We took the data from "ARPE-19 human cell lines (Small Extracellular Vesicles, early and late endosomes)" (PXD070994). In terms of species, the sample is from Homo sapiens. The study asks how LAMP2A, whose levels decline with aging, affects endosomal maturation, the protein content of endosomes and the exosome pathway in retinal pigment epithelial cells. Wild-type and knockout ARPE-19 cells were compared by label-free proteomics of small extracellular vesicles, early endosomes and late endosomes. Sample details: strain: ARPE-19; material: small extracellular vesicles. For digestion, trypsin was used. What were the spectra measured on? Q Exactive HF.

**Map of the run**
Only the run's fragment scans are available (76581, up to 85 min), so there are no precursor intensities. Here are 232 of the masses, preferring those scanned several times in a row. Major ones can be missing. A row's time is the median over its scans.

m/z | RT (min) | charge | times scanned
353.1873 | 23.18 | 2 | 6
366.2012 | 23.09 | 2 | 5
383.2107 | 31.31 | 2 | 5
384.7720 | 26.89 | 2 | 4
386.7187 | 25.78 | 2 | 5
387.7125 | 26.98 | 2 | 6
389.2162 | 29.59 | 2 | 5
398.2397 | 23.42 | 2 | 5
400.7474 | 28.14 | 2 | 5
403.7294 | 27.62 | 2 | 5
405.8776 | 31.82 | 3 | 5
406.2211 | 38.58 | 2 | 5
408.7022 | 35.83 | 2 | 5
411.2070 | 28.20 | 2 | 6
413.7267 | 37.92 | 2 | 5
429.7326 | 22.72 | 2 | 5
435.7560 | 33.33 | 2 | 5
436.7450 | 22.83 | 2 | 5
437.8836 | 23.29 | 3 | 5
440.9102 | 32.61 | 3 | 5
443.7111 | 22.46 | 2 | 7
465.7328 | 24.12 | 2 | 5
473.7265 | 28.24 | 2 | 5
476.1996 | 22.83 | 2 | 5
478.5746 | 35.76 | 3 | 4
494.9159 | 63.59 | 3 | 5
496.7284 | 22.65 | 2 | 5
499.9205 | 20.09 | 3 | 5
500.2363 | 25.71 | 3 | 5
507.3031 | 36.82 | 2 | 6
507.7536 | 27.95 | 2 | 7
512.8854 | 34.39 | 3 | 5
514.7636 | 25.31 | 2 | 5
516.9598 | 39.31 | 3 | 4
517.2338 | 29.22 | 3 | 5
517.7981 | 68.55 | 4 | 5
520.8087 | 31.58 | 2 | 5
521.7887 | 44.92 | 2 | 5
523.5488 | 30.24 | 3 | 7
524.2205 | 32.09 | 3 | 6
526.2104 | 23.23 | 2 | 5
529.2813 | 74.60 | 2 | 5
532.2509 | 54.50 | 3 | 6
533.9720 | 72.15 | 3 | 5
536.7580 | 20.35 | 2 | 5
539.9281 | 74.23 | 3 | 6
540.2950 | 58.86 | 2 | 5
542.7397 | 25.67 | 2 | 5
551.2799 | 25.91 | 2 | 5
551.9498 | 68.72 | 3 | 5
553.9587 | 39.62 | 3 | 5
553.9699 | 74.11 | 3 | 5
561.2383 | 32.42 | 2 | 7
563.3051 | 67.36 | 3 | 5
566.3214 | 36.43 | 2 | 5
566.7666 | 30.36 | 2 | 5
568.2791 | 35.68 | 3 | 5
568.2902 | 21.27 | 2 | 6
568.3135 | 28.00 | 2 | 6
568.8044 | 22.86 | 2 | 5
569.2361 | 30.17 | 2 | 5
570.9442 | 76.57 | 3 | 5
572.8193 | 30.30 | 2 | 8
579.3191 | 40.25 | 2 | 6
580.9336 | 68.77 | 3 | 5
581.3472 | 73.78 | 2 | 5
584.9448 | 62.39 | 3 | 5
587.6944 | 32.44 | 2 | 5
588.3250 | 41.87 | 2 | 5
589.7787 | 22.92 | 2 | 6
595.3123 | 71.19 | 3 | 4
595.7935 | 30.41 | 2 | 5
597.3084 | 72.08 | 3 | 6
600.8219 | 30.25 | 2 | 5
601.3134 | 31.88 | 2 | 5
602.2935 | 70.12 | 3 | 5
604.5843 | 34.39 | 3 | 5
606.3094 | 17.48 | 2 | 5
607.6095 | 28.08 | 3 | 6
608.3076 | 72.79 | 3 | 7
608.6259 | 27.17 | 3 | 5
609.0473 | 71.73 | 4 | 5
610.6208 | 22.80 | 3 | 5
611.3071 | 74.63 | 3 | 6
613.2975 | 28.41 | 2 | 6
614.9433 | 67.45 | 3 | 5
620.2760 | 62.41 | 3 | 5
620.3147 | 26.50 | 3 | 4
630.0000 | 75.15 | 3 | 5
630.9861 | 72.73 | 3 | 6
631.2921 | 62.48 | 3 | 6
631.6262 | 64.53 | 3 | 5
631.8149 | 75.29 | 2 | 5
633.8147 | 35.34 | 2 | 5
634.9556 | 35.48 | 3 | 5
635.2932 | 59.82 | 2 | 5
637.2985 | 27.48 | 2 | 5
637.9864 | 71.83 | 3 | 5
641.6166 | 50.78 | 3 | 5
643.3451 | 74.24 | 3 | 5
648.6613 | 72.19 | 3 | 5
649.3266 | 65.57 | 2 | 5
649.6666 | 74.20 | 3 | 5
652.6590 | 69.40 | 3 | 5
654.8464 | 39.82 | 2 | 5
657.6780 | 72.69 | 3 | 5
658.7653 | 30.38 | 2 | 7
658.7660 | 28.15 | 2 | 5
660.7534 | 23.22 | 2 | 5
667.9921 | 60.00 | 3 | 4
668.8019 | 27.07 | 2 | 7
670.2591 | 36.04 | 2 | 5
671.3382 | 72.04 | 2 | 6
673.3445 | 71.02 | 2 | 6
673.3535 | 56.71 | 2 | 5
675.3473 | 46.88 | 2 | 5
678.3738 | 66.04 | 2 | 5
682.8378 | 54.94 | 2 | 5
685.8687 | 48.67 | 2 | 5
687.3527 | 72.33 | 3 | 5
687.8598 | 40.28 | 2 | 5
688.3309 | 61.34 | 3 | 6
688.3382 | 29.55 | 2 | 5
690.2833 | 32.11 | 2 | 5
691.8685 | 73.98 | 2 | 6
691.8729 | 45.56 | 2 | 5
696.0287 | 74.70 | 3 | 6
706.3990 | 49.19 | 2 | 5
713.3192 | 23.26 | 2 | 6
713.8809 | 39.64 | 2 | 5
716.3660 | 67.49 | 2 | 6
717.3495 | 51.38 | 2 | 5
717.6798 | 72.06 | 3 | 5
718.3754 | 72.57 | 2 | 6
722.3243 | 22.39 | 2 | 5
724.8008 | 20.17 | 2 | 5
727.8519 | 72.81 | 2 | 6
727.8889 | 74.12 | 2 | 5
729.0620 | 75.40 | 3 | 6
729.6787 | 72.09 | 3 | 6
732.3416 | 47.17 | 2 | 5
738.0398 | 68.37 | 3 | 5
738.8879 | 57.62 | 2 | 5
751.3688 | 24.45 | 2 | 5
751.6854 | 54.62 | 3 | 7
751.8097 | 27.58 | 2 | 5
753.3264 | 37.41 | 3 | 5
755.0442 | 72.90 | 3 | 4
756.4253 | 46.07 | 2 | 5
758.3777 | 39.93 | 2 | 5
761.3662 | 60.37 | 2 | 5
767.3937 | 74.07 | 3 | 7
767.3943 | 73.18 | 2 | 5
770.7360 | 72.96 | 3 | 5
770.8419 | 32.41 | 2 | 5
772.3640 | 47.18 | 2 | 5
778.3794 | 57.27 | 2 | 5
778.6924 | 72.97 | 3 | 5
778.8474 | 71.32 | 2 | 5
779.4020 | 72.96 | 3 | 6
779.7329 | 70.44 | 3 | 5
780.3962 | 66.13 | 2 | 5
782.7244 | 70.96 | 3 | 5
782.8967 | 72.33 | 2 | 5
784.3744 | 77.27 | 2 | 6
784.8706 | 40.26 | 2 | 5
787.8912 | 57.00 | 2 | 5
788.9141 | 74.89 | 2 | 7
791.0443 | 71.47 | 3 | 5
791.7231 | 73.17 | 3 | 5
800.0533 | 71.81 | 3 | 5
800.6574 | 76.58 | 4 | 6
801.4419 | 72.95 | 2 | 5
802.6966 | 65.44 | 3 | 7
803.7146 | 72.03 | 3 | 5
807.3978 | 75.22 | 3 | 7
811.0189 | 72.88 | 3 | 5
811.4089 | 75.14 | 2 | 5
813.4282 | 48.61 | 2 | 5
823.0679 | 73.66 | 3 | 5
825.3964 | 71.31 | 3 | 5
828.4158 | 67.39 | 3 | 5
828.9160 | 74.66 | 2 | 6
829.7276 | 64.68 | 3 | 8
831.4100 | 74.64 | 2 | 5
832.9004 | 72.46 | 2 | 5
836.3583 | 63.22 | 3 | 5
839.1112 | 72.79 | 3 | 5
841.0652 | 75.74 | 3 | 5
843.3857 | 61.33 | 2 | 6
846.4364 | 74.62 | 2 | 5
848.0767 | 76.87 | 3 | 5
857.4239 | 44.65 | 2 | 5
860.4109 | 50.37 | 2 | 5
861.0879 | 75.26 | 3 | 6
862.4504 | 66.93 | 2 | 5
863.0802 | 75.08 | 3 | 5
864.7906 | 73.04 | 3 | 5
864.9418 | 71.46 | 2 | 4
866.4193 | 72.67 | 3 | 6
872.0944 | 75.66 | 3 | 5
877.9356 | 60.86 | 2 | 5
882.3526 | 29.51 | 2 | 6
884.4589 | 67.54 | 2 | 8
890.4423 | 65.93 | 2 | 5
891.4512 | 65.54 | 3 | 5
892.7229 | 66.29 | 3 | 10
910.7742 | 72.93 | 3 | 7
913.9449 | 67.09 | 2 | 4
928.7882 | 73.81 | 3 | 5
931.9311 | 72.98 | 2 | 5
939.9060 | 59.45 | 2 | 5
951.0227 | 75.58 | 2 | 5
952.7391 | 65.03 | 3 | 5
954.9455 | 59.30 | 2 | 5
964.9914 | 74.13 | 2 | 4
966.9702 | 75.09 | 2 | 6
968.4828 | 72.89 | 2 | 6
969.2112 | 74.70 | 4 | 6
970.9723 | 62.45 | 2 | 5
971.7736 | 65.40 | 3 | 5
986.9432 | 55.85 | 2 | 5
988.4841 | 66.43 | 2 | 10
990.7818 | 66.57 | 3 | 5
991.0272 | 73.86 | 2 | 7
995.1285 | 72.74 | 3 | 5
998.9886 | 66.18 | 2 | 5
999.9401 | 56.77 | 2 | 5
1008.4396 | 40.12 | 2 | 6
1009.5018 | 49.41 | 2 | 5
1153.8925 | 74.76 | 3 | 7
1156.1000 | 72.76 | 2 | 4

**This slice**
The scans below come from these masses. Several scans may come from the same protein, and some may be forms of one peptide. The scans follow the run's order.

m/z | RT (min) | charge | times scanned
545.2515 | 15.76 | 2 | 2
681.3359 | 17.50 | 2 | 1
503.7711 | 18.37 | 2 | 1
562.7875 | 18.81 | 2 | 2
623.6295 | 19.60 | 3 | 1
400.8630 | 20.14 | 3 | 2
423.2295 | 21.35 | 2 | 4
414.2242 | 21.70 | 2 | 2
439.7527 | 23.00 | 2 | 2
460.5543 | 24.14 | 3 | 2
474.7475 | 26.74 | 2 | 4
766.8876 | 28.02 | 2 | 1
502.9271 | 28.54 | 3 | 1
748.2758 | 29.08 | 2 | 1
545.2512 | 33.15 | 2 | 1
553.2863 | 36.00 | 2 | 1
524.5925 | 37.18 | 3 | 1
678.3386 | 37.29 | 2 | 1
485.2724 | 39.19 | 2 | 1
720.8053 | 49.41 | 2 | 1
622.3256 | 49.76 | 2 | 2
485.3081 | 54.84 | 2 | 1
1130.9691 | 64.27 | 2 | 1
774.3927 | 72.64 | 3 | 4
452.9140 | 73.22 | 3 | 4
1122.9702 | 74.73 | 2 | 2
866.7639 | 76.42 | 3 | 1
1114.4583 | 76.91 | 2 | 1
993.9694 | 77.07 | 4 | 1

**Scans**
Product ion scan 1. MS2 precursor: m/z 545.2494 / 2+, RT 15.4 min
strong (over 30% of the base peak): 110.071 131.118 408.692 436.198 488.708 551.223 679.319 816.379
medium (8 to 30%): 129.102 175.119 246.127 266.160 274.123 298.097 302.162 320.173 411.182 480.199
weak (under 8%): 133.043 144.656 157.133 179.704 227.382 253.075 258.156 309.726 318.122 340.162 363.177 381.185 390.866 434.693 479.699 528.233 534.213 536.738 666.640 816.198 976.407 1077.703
Peak identities: y1+ +R (175.119), y3+ +TC[+57.0215] (436.198), y4+ +D (551.223), y5+ +K (679.319), y5++ (340.162), y6+ +H (816.379), y6++ (408.692), y7+ +C[+57.0215] (976.407), y7++ (488.708), b2+ +LC[+57.0215] (274.123), b3+ +H (411.182), y2-NH3+ (318.122), y7-H2O++ (479.699), y7-NH3++ (480.199), a2+ (246.127), precursor-NH3++ (536.738), HK internal (266.160), C[+57.0215]H internal (298.097), H immonium (110.071), C(cam) immonium (133.043)
Proposed peptide: LC[+57.0215]HKDTC[+57.0215]R (99%)

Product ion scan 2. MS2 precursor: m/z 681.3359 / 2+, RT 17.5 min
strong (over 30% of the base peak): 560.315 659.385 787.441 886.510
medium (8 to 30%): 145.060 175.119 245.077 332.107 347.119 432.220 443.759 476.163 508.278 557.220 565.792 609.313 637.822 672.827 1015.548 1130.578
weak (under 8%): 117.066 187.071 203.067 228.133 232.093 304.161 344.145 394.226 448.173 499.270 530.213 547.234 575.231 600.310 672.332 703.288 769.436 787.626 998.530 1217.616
Peak identities: y1+ +R (175.119), y2+ +E (304.161), y3+ +Q (432.220), y4+ +K (560.315), y5+ +V (659.385), y6+ +Q (787.441), y6++ (394.226), y7+ +V (886.510), y7++ (443.759), y8+ +E (1015.548), y8++ (508.278), y9+ +D (1130.578), y9++ (565.792), y10+ +S (1217.616), y10++ (609.313), y11++ +G (637.822), b2+ +SG (145.060), b3+ +S (232.093), b4+ +D (347.119), b5+ +E (476.163), b6+ +V (575.231), b7+ +Q (703.288), y6-H2O+ (769.436), y8-NH3+ (998.530), y8-H2O++ (499.270), y10-H2O++ (600.310), b6-H2O+ (557.220), a2+ (117.066), a6+ (547.234), precursor-H2O++ (672.332), precursor-NH3++ (672.827), SD internal (203.067), VQ internal (228.133), DE internal (245.077), SDE internal (332.107), DEV internal (344.145)
Proposed peptide: SGSDEVQVKQER (99%)

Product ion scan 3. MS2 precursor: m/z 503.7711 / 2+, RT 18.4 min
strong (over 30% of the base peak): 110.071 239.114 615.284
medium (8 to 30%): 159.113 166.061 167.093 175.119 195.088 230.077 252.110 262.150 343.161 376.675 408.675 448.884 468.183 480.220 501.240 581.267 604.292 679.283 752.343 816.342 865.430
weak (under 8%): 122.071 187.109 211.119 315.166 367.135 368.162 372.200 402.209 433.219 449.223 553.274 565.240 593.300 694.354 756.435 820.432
Peak identities: y1+ +R (175.119), y6+ (820.432), b2+ +SV (187.109), b3+ +Q (315.166), y6-CH4SO+ (756.435), y6-NH3++ (402.209), a2+ (159.113)
Proposed peptide: SVQLM[+15.9949]EKR (90%)

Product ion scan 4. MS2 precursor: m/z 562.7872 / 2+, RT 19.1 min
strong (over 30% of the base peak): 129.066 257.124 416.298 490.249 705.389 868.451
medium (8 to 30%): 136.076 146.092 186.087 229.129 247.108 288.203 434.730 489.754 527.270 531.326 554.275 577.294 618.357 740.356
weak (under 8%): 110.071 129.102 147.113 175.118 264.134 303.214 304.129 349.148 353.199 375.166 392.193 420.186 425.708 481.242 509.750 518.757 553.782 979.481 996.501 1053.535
Peak identities: y1+ +K (147.113), y2+ +R (303.214), y3+ +L (416.298), y4+ +D (531.326), y5+ +S (618.357), y6+ +S (705.389), y6++ (353.199), y7+ +Y (868.451), y7++ (434.730), y9+ +GQ (1053.535), y9++ (527.270), b2+ +AG (129.066), b3+ +Q (257.124), b4+ +Y (420.186), y1-H2O+ (129.102), y8-NH3+ (979.481), y8-H2O++ (489.754), y8-NH3++ (490.249), y9-NH3++ (518.757), a3+ (229.129), a4+ (392.193), precursor-H2O++ (553.782), precursor-NH3++ (554.275), GQ internal (186.087), GQY internal (349.148), Y immonium (136.076)
Proposed peptide: AGQYSSDLRK (99%)

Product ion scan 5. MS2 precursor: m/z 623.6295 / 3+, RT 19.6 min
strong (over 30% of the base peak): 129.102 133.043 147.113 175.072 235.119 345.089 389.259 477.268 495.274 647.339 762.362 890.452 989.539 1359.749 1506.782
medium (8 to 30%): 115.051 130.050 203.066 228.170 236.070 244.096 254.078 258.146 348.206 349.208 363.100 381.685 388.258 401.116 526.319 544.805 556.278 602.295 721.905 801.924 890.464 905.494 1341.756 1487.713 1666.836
Peak identities: y1+ +K (147.113), y6+ (647.339), y7+ +N[+0.9840] (762.362), y7++ (381.685), y8+ +K (890.464), y9+ +V (989.539), y9++ (495.274), y10++ +V (544.805), y13+ +GTL (1359.749), y14+ +M[+15.9949] (1506.782), y15+ +C[+57.0215] (1666.836), y15+++ (556.278), b2+ +DS (203.066), b3+ +C[+57.0215] (363.100), y1-H2O+ (129.102), y2-H2O+ (258.146), y13-H2O+ (1341.756), b3-H2O+ (345.089), a2+ (175.072), precursor-CH4SO+++ (602.295), GG internal (115.051), VK internal (228.170), C(cam) immonium (133.043)
Proposed peptide: DSC[+57.0215]M[+15.9949]GTLVVKN[+0.9840]GGKEEK (99%)

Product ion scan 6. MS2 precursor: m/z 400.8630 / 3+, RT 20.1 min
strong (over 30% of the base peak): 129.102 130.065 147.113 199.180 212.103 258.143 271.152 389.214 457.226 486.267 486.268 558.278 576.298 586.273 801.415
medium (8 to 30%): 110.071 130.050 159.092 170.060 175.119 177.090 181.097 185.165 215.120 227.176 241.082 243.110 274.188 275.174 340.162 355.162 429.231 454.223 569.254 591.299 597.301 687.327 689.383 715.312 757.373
Peak identities: y1+ +K (147.113), y2+ +Q (275.174), y3+ +N (389.214), y4+ +P (486.267), b2+ +NR (271.152), b3+ +W (457.226), b4+ +E (586.273), b5+ +E (715.312), y1-H2O+ (129.102), y2-NH3+ (258.143), y5-H2O+ (597.301), b4-NH3+ (569.254), a3+ (429.231), a4+ (558.278), PN internal (212.103), NQ internal (243.110), PNQ internal (340.162), W immonium (159.092)
Proposed peptide: NRWEEPNQK (99%)

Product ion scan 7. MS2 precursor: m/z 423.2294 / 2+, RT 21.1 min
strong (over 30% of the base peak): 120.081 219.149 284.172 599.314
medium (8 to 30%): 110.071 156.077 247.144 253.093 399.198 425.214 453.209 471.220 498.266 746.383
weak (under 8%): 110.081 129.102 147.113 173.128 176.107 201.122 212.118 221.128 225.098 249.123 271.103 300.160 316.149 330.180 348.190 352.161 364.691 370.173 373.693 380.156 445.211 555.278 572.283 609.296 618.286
Peak identities: y1+ +K (147.113), y2+ +H (284.172), y3+ +D (399.198), y4+ +V (498.266), y5+ +T (599.314), y5++ (300.160), y6+ +F (746.383), y6++ (373.693), b2+ +VF (247.144), b3+ +T (348.190), y1-H2O+ (129.102), y6-H2O++ (364.691), b3-H2O+ (330.180), a2+ (219.149), TV-CO internal (173.128), TV internal (201.122), FT-CO internal (221.128), DH-CO internal (225.098), FT internal (249.123), DH internal (253.093), TVD internal (316.149), VDH internal (352.161), TVDH internal (453.209), H immonium (110.071), F immonium (120.081)
Proposed peptide: VFTVDHK (99%)

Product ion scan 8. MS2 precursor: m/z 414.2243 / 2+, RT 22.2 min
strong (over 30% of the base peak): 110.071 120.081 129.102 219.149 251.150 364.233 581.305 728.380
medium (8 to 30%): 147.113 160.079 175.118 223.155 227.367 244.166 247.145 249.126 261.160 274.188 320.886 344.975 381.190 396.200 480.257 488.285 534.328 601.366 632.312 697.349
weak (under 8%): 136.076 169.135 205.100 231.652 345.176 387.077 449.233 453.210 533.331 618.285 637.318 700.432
Compared with scan 7, the neutral mass is about 18.01 Da lighter. Recurring here: scan 7's b2+ and y1+. Shifted by that mass: that scan's y3+ to 381.190, y4+ to 480.257, y5+ to 581.305, y6+ to 728.380.
Peak identities: y1+ +K (147.113), y3+ +D[-18.0106]H (381.190), y4+ +V (480.257), y5+ +T (581.305), y6+ +F (728.380), b2+ +VF (247.145), y1-H2O+ (129.102), a2+ (219.149), FT internal (249.126), H immonium (110.071), F immonium (120.081)
Proposed peptide: VFTVD[-18.0106]HK (85%)

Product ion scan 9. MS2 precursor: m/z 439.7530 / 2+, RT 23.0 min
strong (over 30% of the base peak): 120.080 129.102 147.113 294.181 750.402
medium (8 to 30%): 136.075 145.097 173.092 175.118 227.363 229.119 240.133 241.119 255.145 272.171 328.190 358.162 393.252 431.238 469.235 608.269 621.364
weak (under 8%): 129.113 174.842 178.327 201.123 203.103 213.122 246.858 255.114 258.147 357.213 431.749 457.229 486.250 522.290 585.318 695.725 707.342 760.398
Peak identities: y1+ +K (147.113), y2+ +F (294.181), y3+ +V (393.252), y4+ +E (522.290), y5+ +V (621.364), y6+ +E (750.402), b2+ +KE (258.147), b3+ +V (357.213), b4+ +E (486.250), b5+ +V (585.318), y1-H2O+ (129.102), b2-H2O+ (240.133), b2-NH3+ (241.119), b4-NH3+ (469.235), precursor-NH3++ (431.238), EV-CO internal (201.123), EV internal (229.119), EVE internal (358.162), EVEV internal (457.229), F immonium (120.080)
Proposed peptide: KEVEVFK (99%)

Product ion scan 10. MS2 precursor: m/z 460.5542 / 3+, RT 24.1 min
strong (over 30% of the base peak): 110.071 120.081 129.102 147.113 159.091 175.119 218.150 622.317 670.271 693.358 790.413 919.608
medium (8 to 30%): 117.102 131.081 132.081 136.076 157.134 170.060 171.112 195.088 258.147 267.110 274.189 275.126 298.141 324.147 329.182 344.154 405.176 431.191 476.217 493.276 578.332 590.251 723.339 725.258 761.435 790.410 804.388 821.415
Peak identities: y1+ +K (147.113), y2+ +A (218.150), y4+ +FQ (493.276), y5+ +E (622.317), y6+ +A (693.358), y7+ +P (790.410), b2+ +WH (324.147), b4+ +HE (590.251), b5++ +P (344.154), y1-H2O+ (129.102), y3-NH3+ (329.182), HE internal (267.110), HH internal (275.126), EPA internal (298.141), EFQ internal (405.176), AEFQ internal (476.217), H immonium (110.071), F immonium (120.081), W immonium (159.091)
Proposed peptide: WHHEPAEFQAK (99%)

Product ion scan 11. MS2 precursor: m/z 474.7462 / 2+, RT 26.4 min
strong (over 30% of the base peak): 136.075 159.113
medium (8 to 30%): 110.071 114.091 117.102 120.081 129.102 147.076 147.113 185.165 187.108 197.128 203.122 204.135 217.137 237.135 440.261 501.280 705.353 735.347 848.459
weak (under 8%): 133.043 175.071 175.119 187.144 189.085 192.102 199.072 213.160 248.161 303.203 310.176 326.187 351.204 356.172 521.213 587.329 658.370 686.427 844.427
Peak identities: no assignments
Proposed peptide: no reliable match

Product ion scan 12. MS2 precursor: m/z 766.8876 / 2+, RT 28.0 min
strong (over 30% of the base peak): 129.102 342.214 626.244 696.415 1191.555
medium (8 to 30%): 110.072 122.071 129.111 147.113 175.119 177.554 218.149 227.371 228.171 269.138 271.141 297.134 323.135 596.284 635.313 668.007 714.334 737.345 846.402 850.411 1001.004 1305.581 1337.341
Peak identities: y1+ +K (147.113), y2+ +A (218.149), y7+ (737.345), y11+ (1191.555), y11++ (596.284), y12+ +N (1305.581), b2+ +VK (228.171), b3+ +N (342.214), y1-H2O+ (129.102)
Proposed peptide: VKNPEDLSAETMAK (80%)

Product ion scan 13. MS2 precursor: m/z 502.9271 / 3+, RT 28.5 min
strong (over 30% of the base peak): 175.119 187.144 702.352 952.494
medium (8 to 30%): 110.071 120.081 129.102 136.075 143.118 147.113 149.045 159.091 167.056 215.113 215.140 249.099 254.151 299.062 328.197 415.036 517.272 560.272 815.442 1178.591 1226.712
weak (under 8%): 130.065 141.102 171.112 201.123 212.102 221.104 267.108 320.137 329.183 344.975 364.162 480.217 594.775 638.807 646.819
Peak identities: y1+ +R (175.119), y5+ (517.272), y7+ +GQ (702.352), y8+ +L (815.442), y9+ +H (952.494), y11+ +PE (1178.591), y12++ +N (646.819), b2+ +TL (215.140), b3+ +N (329.183), a2+ (187.144), LG-CO internal (143.118), LG internal (171.112), NP internal (212.102), EH-H2O internal (249.099), EH internal (267.108), PEH internal (364.162), H immonium (110.071)
Proposed peptide: TLNPEHLGQGGVQ[+0.9840]R (95%)

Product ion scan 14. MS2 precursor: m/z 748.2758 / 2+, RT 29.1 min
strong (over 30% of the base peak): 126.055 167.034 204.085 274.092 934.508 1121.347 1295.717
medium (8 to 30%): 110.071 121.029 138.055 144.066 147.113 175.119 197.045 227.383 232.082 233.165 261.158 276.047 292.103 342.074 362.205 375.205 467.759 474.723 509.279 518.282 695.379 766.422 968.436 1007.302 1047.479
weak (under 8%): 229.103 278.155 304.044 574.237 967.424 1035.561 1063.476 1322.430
Peak identities: y1+ +K (147.113), y2+ +M (278.155), y3+ +P (375.205), y8++ (474.723), y9+ +D (1063.476), b2+ +C[+39.9949]C[+57.0215] (304.044), b8+ (1007.302), b9+ +N (1121.347), a2+ (276.047)
Proposed peptide: C[+39.9949]C[+57.0215]EDGMRDNPMK (90%)

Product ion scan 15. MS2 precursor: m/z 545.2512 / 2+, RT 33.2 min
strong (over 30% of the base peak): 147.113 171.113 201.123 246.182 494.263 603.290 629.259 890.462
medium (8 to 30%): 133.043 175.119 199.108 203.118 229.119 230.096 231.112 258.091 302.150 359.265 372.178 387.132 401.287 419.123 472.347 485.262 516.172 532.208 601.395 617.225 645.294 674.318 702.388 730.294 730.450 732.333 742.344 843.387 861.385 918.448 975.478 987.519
Peak identities: y1+ +R (175.119), y4+ +WNQ (603.290), y4++ (302.150), y5+ +E (732.333), y6+ +E (861.385), b2+ +DL (229.119), y6-H2O+ (843.387), a2+ (201.123)
Proposed peptide: DLEEWNQR (60%)
Likely co-fragmented peptide: TPC[+57.0215]EEILVK, 2+, precursor 544.79. Ions: y1+ (147.113), b2+ (199.108), y2+ (246.182), y3+ (359.265), y4+ (472.347), b5+ (617.225), y7+ (890.462), y8+ (987.519)

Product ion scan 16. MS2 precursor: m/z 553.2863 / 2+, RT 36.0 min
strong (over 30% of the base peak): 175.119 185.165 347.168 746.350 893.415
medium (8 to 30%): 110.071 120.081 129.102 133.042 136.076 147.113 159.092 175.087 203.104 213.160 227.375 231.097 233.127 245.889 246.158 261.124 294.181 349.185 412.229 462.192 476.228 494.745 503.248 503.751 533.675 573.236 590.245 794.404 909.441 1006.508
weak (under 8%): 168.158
Peak identities: y1+ +R (175.119), y3+ +GD (347.168), y4+ +D (462.192), y5+ +Q (590.245), y7+ +GV (746.350), y8+ +F (893.415), y9+ +I (1006.508), y9++ (503.751), b2+ +VI (213.160), y5-NH3+ (573.236), y9-H2O++ (494.745), a2+ (185.165), F immonium (120.081)
Proposed peptide: VIFGVQDGDR (99%)

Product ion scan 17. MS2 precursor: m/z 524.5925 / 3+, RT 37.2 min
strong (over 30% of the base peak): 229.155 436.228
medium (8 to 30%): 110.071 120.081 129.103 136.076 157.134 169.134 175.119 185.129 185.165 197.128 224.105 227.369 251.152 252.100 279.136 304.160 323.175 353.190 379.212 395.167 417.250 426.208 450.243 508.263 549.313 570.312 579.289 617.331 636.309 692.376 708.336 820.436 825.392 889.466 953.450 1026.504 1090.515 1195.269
Peak identities: y1+ +R (175.119), y3+ +GF (379.212), y4+ +G (436.228), y5+ +I (549.313), y7+ +EM[+15.9949] (825.392), y8+ +Q (953.450), y9+ +H (1090.515), y9-CH4SO+ (1026.504), b3-H2O+ (252.100), HQE internal (395.167), H immonium (110.071), F immonium (120.081)
Proposed peptide: DGPVIHQEM[+15.9949]IGGFR (99%)

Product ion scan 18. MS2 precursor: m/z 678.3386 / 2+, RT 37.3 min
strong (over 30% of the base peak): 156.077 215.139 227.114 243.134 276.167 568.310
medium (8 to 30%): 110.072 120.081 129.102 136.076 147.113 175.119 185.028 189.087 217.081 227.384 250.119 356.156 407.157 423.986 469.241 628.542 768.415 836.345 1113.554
Peak identities: y1+ +H (156.077), y2+ +A (227.114), y3+ +E (356.156), y4+ +L (469.241), y5+ +V (568.310), y10+ (1113.554), b2+ +LE (243.134), a2+ (215.139), ES-CO internal (189.087), ES internal (217.081), H immonium (110.072)
Proposed peptide: LESEETVVLEAH (99%)

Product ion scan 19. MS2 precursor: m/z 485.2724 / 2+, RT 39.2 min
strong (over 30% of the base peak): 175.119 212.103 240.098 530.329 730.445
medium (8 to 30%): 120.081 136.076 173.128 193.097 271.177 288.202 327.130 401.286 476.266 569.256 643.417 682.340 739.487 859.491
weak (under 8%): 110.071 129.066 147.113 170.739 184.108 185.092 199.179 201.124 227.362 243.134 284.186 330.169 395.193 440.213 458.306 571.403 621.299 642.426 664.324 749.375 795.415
Peak identities: y1+ +R (175.119), y2+ +I (288.202), y3+ +L (401.286), y4+ +E (530.329), y5+ +L (643.417), y6+ +S (730.445), b2+ +QE[-18.0106] (240.098), b3+ +S (327.130), b4+ +L (440.213), b5+ +E (569.256), b6+ +L (682.340), y2-NH3+ (271.177), b6-H2O+ (664.324), a2+ (212.103), precursor-H2O++ (476.266), SL-CO internal (173.128), SL internal (201.124), LE internal (243.134)
Proposed peptide: QE[-18.0106]SLELIR (85%)

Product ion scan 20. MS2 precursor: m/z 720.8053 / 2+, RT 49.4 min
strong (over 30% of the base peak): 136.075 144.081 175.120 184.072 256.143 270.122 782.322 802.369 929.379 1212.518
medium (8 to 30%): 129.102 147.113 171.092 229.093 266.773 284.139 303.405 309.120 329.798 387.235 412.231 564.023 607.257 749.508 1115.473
Peak identities: y1+ +K (147.113), y6+ (782.322), y7+ +F (929.379), y8+ +W (1115.473), y9+ +P (1212.518), b2+ +NN (229.093), y1-H2O+ (129.102), b3-NH3+ (309.120)
Proposed peptide: NNPWFC[+57.0215]DC[+57.0215]SIK (99%)

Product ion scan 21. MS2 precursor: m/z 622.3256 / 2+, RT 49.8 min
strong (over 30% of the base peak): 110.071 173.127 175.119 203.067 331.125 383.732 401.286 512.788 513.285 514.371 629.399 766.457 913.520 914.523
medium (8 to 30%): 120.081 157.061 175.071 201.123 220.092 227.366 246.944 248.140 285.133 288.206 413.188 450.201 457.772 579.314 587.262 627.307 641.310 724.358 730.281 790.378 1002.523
Peak identities: y1+ +R (175.119), y2+ +I (288.206), y3+ +L (401.286), y4+ +I (514.371), y5+ +D (629.399), y6+ +H (766.457), y6++ (383.732), y7+ +F (913.520), b2+ +SD (203.067), b3+ +Q (331.125), b6+ +FHD (730.281), y8-NH3++ (512.788), a2+ (175.071), FH internal (285.133), H immonium (110.071), F immonium (120.081), y8-NH3++ M+1 (513.285)
Proposed peptide: SDQFHDILIR (99%)

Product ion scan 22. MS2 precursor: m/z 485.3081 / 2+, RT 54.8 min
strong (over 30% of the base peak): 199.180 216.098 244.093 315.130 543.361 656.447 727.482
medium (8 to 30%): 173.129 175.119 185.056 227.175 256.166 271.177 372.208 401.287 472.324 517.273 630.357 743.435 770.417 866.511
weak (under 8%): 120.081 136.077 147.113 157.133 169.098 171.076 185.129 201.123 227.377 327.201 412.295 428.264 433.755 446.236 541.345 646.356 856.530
Peak identities: y1+ +R (175.119), y4+ +GVD (446.236), y5+ +A (517.273), y6+ +L (630.357), y7+ +L (743.435), y8+ +L (856.530), b2+ +LL (227.175), a2+ (199.180)
Proposed peptide: LLLLAGVDR (99%)

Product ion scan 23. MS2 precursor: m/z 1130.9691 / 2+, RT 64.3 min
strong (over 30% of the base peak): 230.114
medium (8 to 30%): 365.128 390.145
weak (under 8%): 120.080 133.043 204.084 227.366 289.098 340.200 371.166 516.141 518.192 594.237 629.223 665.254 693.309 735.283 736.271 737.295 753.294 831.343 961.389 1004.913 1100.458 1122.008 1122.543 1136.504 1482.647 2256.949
Peak identities: y2+ +PN (230.114), y3+ +C[+57.0215] (390.145), y5+ +FG (594.237), y6+ +V (693.309), b2+ +QC[+57.0215] (289.098), b7+ (831.343), b4-NH3+ (516.141), b5-NH3+ (629.223), b8-NH3+ (961.389), FGC[+57.0215] internal (365.128), C[+57.0215]EDL internal (518.192), F immonium (120.080), C(cam) immonium (133.043)
Proposed peptide: QC[+57.0215]EDLANFTENM[+15.9949]VVFGC[+57.0215]PN (90%)

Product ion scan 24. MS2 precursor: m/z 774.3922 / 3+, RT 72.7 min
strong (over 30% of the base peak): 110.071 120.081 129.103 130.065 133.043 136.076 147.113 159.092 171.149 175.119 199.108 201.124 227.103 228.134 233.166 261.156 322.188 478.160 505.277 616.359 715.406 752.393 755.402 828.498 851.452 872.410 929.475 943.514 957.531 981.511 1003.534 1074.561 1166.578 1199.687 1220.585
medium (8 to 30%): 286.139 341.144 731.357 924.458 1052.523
Peak identities: no assignments
Proposed peptide: no reliable match

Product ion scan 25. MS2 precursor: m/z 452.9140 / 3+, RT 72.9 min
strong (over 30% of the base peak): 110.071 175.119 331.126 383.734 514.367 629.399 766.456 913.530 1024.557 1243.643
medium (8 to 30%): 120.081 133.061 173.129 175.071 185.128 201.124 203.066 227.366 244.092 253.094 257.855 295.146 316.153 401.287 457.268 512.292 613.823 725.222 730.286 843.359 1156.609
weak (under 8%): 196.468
Relative to scan 21, the neutral mass is about 113.08 Da heavier. Recurring here: scan 21's y1+, y3+, y4+, y5+, y6+, y6++ and y7+. Shifted by that mass: that scan's b2+ to 316.153 (b3+ here), b6+ to 843.359 (b7+ here).
Peak identities: y1+ +R (175.119), y3+ +LI (401.287), y4+ +I (514.367), y5+ +D (629.399), y6+ +H (766.456), y6++ (383.734), y7+ +F (913.530), y7++ (457.268), y9+ +DQ (1156.609), y10+ +S (1243.643), b2+ +LS (201.124), b3+ +D (316.153), b7+ (843.359), y8-NH3+ (1024.557), y8-H2O++ (512.292), a2+ (173.129), SD-CO internal (175.071), SD internal (203.066), DQ internal (244.092), HD internal (253.094), SDQ internal (331.126), H immonium (110.071), F immonium (120.081)
Proposed peptide: LSDQFHDILIR (99%)

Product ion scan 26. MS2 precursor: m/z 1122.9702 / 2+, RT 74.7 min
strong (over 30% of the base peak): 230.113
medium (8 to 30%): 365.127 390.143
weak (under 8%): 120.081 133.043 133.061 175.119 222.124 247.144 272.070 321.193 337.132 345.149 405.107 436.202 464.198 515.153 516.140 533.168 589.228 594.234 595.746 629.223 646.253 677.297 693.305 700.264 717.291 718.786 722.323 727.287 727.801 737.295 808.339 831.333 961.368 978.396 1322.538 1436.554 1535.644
Compared with scan 23, the neutral mass is about 16.00 Da lighter. Shared peaks include scan 23's b7+, y2+, y3+, y5+ and y6+.
Peak identities: y1+ +N (133.061), y2+ +P (230.113), y3+ +C[+57.0215] (390.143), y5+ +FG (594.234), y6+ +V (693.305), b4+ (533.168), b5+ +L (646.253), b6+ +A (717.291), b7+ +N (831.333), b8+ +F (978.396), b11+ +TEN (1322.538), b2-NH3+ (272.070), b4-H2O+ (515.153), b4-NH3+ (516.140), b5-NH3+ (629.223), b6-NH3+ (700.264), b8-NH3+ (961.368), b12-NH3+ (1436.554), VF internal (247.144), FGC[+57.0215] internal (365.127), C[+57.0215]ED internal (405.107), VFGC[+57.0215] internal (464.198), F immonium (120.081), C(cam) immonium (133.043)
Proposed peptide: QC[+57.0215]EDLANFTENMVVFGC[+57.0215]PN (99%)

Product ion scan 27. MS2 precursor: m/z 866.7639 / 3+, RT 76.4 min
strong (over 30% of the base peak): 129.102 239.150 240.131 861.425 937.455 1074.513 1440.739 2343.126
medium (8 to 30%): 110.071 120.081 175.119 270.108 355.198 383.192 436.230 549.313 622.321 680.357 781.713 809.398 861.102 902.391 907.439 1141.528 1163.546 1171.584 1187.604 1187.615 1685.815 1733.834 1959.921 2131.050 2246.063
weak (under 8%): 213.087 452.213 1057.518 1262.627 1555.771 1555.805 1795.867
Relative to scan 17, this peptide measures about 1026.51 Da heavier. Shared peaks include scan 17's y1+, y4+ and y5+.
Peak identities: y1+ +R (175.119), y4+ +GGF (436.230), y5+ +I (549.313), y6+ +M (680.357), y7+ +E (809.398), y8+ +Q (937.455), y9+ +H (1074.513), y10+ +I (1187.604), y13+ +GPV (1440.739), y14+ +D (1555.771), y17+ +FQE (1959.921), b2-H2O+ (239.150), b2-NH3+ (240.131), b2-H2O++ (120.081), b4-NH3+ (452.213), b6-NH3+ (622.321), b10-NH3+ (1141.528), PD internal (213.087), PDG internal (270.108), PDGI internal (383.192), H immonium (110.071)
Proposed peptide: QKPDGIFQEDGPVIHQEMIGGFR (99%)

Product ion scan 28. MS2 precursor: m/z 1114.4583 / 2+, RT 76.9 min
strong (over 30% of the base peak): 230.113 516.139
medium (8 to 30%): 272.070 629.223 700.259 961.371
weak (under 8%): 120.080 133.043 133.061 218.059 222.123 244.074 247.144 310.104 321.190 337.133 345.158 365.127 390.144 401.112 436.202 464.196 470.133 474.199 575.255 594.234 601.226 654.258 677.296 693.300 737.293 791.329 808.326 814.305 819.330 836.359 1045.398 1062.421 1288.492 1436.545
Compared with scan 26, this peptide measures about 17.02 Da lighter. Recurring here: that scan's y1+, y2+, y3+, y5+ and y6+. Moved by the same mass: that scan's b4+ to 516.139, b5+ to 629.223, b6+ to 700.259, b7+ to 814.305, b8+ to 961.371.
Peak identities: y1+ +N (133.061), y2+ +P (230.113), y3+ +C[+57.0215] (390.144), y5+ +FG (594.234), y6+ +V (693.300), b2+ +[-17.0265]-QC[+57.0215] (272.070), b3+ +E (401.112), b4+ +D (516.139), b5+ +L (629.223), b6+ +A (700.259), b7+ +N (814.305), b8+ +F (961.371), b9+ +T (1062.421), b12+ +ENM (1436.545), b9-NH3+ (1045.398), a2+ (244.074), a5+ (601.226), GC[+57.0215] internal (218.059), VF internal (247.144), NMV internal (345.158), FGC[+57.0215] internal (365.127), VFGC[+57.0215] internal (464.196), ENMV internal (474.199), F immonium (120.080), C(cam) immonium (133.043)
Proposed peptide: [-17.0265]-QC[+57.0215]EDLANFTENMVVFGC[+57.0215]PN (99%)

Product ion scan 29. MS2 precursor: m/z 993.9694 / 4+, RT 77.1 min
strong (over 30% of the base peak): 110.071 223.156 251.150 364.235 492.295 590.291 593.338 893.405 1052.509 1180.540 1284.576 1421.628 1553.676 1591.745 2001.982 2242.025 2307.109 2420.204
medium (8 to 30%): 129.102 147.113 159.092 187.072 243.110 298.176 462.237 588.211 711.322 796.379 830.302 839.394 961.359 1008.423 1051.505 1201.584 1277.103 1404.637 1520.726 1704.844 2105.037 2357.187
Peak identities: y1+ +K (147.113), y3+ +WE (462.237), y4+ +Q (590.291), y7+ +STD (893.405), y8+ +D (1008.423), y10+ +YL (1284.576), y11+ +H (1421.628), y11++ (711.322), y12+ +V (1520.726), y13+ +A (1591.745), y13++ (796.379), y14+ +I (1704.844), y17+ +PTV (2001.982), y20+ +GM[+15.9949]T (2307.109), y21+ +I (2420.204), b2+ +HL (251.150), b3+ +I (364.235), b4+ +Q (492.295), b5+ +T (593.338), b10+ (1051.505), b11+ +E (1180.540), b14+ +QNM (1553.676), y1-H2O+ (129.102), y21-H2O++ (1201.584), b13-H2O+ (1404.637), a2+ (223.156), GE internal (187.072), QN internal (243.110), PTV internal (298.176), PSGC[+57.0215]GE internal (588.211), H immonium (110.071), W immonium (159.092)
Proposed peptide: HLIQTPSGC[+57.0215]GEQNMIGM[+15.9949]TPTVIAVHYLDSTDQWEK (90%); else HLIQTPSGC[+57.0215]GEQNM[+15.9949]IGMTPTVIAVHYLDSTDQWEK (10%)
Localization is not certain.

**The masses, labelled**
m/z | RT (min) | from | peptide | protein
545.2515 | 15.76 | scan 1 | LC[+57.0215]HKDTC[+57.0215]R | C3 of Bos taurus, a contaminant
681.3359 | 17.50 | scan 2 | SGSDEVQVKQER | C3 of Bos taurus, a contaminant
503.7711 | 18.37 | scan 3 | SVQLM[+15.9949]EKR | C3 of Bos taurus, a contaminant
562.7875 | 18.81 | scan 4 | AGQYSSDLRK | C3 of Bos taurus, a contaminant
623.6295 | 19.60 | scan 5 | DSC[+57.0215]M[+15.9949]GTLVVKN[+0.9840]GGKEEK | C3 of Bos taurus, a contaminant
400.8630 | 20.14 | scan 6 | NRWEEPNQK | C3 of Bos taurus, a contaminant
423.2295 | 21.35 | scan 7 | VFTVDHK | C3 of Bos taurus, a contaminant
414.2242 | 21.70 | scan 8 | VFTVD[-18.0106]HK | C3 of Bos taurus, a contaminant
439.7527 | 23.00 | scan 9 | KEVEVFK | GIPC1
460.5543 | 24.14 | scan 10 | WHHEPAEFQAK | HEXB
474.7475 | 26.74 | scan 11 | unknown | -
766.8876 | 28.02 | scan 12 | VKNPEDLSAETMAK (uncertain) | PPME1, if the peptide is right
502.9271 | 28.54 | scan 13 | TLNPEHLGQGGVQ[+0.9840]R | C3 of Bos taurus, a contaminant
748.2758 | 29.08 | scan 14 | C[+39.9949]C[+57.0215]EDGMRDNPMK | C3 of Bos taurus, a contaminant
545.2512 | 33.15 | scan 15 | DLEEWNQR (uncertain) | CLTB, if the peptide is right
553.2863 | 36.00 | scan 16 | VIFGVQDGDR | C3 of Bos taurus, a contaminant
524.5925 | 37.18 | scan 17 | DGPVIHQEM[+15.9949]IGGFR | C3 of Bos taurus, a contaminant
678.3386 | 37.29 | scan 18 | LESEETVVLEAH | C3 of Bos taurus, a contaminant
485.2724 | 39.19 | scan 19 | QE[-18.0106]SLELIR | C3 of Bos taurus, a contaminant
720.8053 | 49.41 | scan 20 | NNPWFC[+57.0215]DC[+57.0215]SIK | FLRT2
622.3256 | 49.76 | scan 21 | SDQFHDILIR | PDCD6
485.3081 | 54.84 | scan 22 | LLLLAGVDR | PPME1
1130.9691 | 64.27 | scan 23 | QC[+57.0215]EDLANFTENM[+15.9949]VVFGC[+57.0215]PN | C3 of Bos taurus, a contaminant
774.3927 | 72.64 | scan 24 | unknown | -
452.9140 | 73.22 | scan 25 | LSDQFHDILIR | PDCD6
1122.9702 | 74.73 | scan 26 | QC[+57.0215]EDLANFTENMVVFGC[+57.0215]PN | C3 of Bos taurus, a contaminant
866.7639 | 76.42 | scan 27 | QKPDGIFQEDGPVIHQEMIGGFR | C3 of Bos taurus, a contaminant
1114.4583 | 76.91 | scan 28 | [-17.0265]-QC[+57.0215]EDLANFTENMVVFGC[+57.0215]PN | C3 of Bos taurus, a contaminant
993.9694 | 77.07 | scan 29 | HLIQTPSGC[+57.0215]GEQNMIGM[+15.9949]TPTVIAVHYLDSTDQWEK (site uncertain) | C3 of Bos taurus, a contaminant

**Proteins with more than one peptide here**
- Scans 1, 2, 3, 4, 5, 6, 7, 8, 13, 14, 16, 17, 18, 19, 23, 26, 27, 28 and 29: 16 peptides of Complement C3 (C3, Q2UVX4, Bos taurus), a common contaminant. These scans cover residues 36-47, 148-154, 270-279, 555-571, 670-677, 681-702, 945-958, 1001-1035, 1042-1049, 1111-1133, 1217-1225, 1503-1510, 1569-1580 and 1643-1661 of its 1661 residues.
- Scans 21 and 25: 2 peptides of Programmed cell death protein 6 (PDCD6, O75340). These scans cover residues 126-136 of its 191 residues.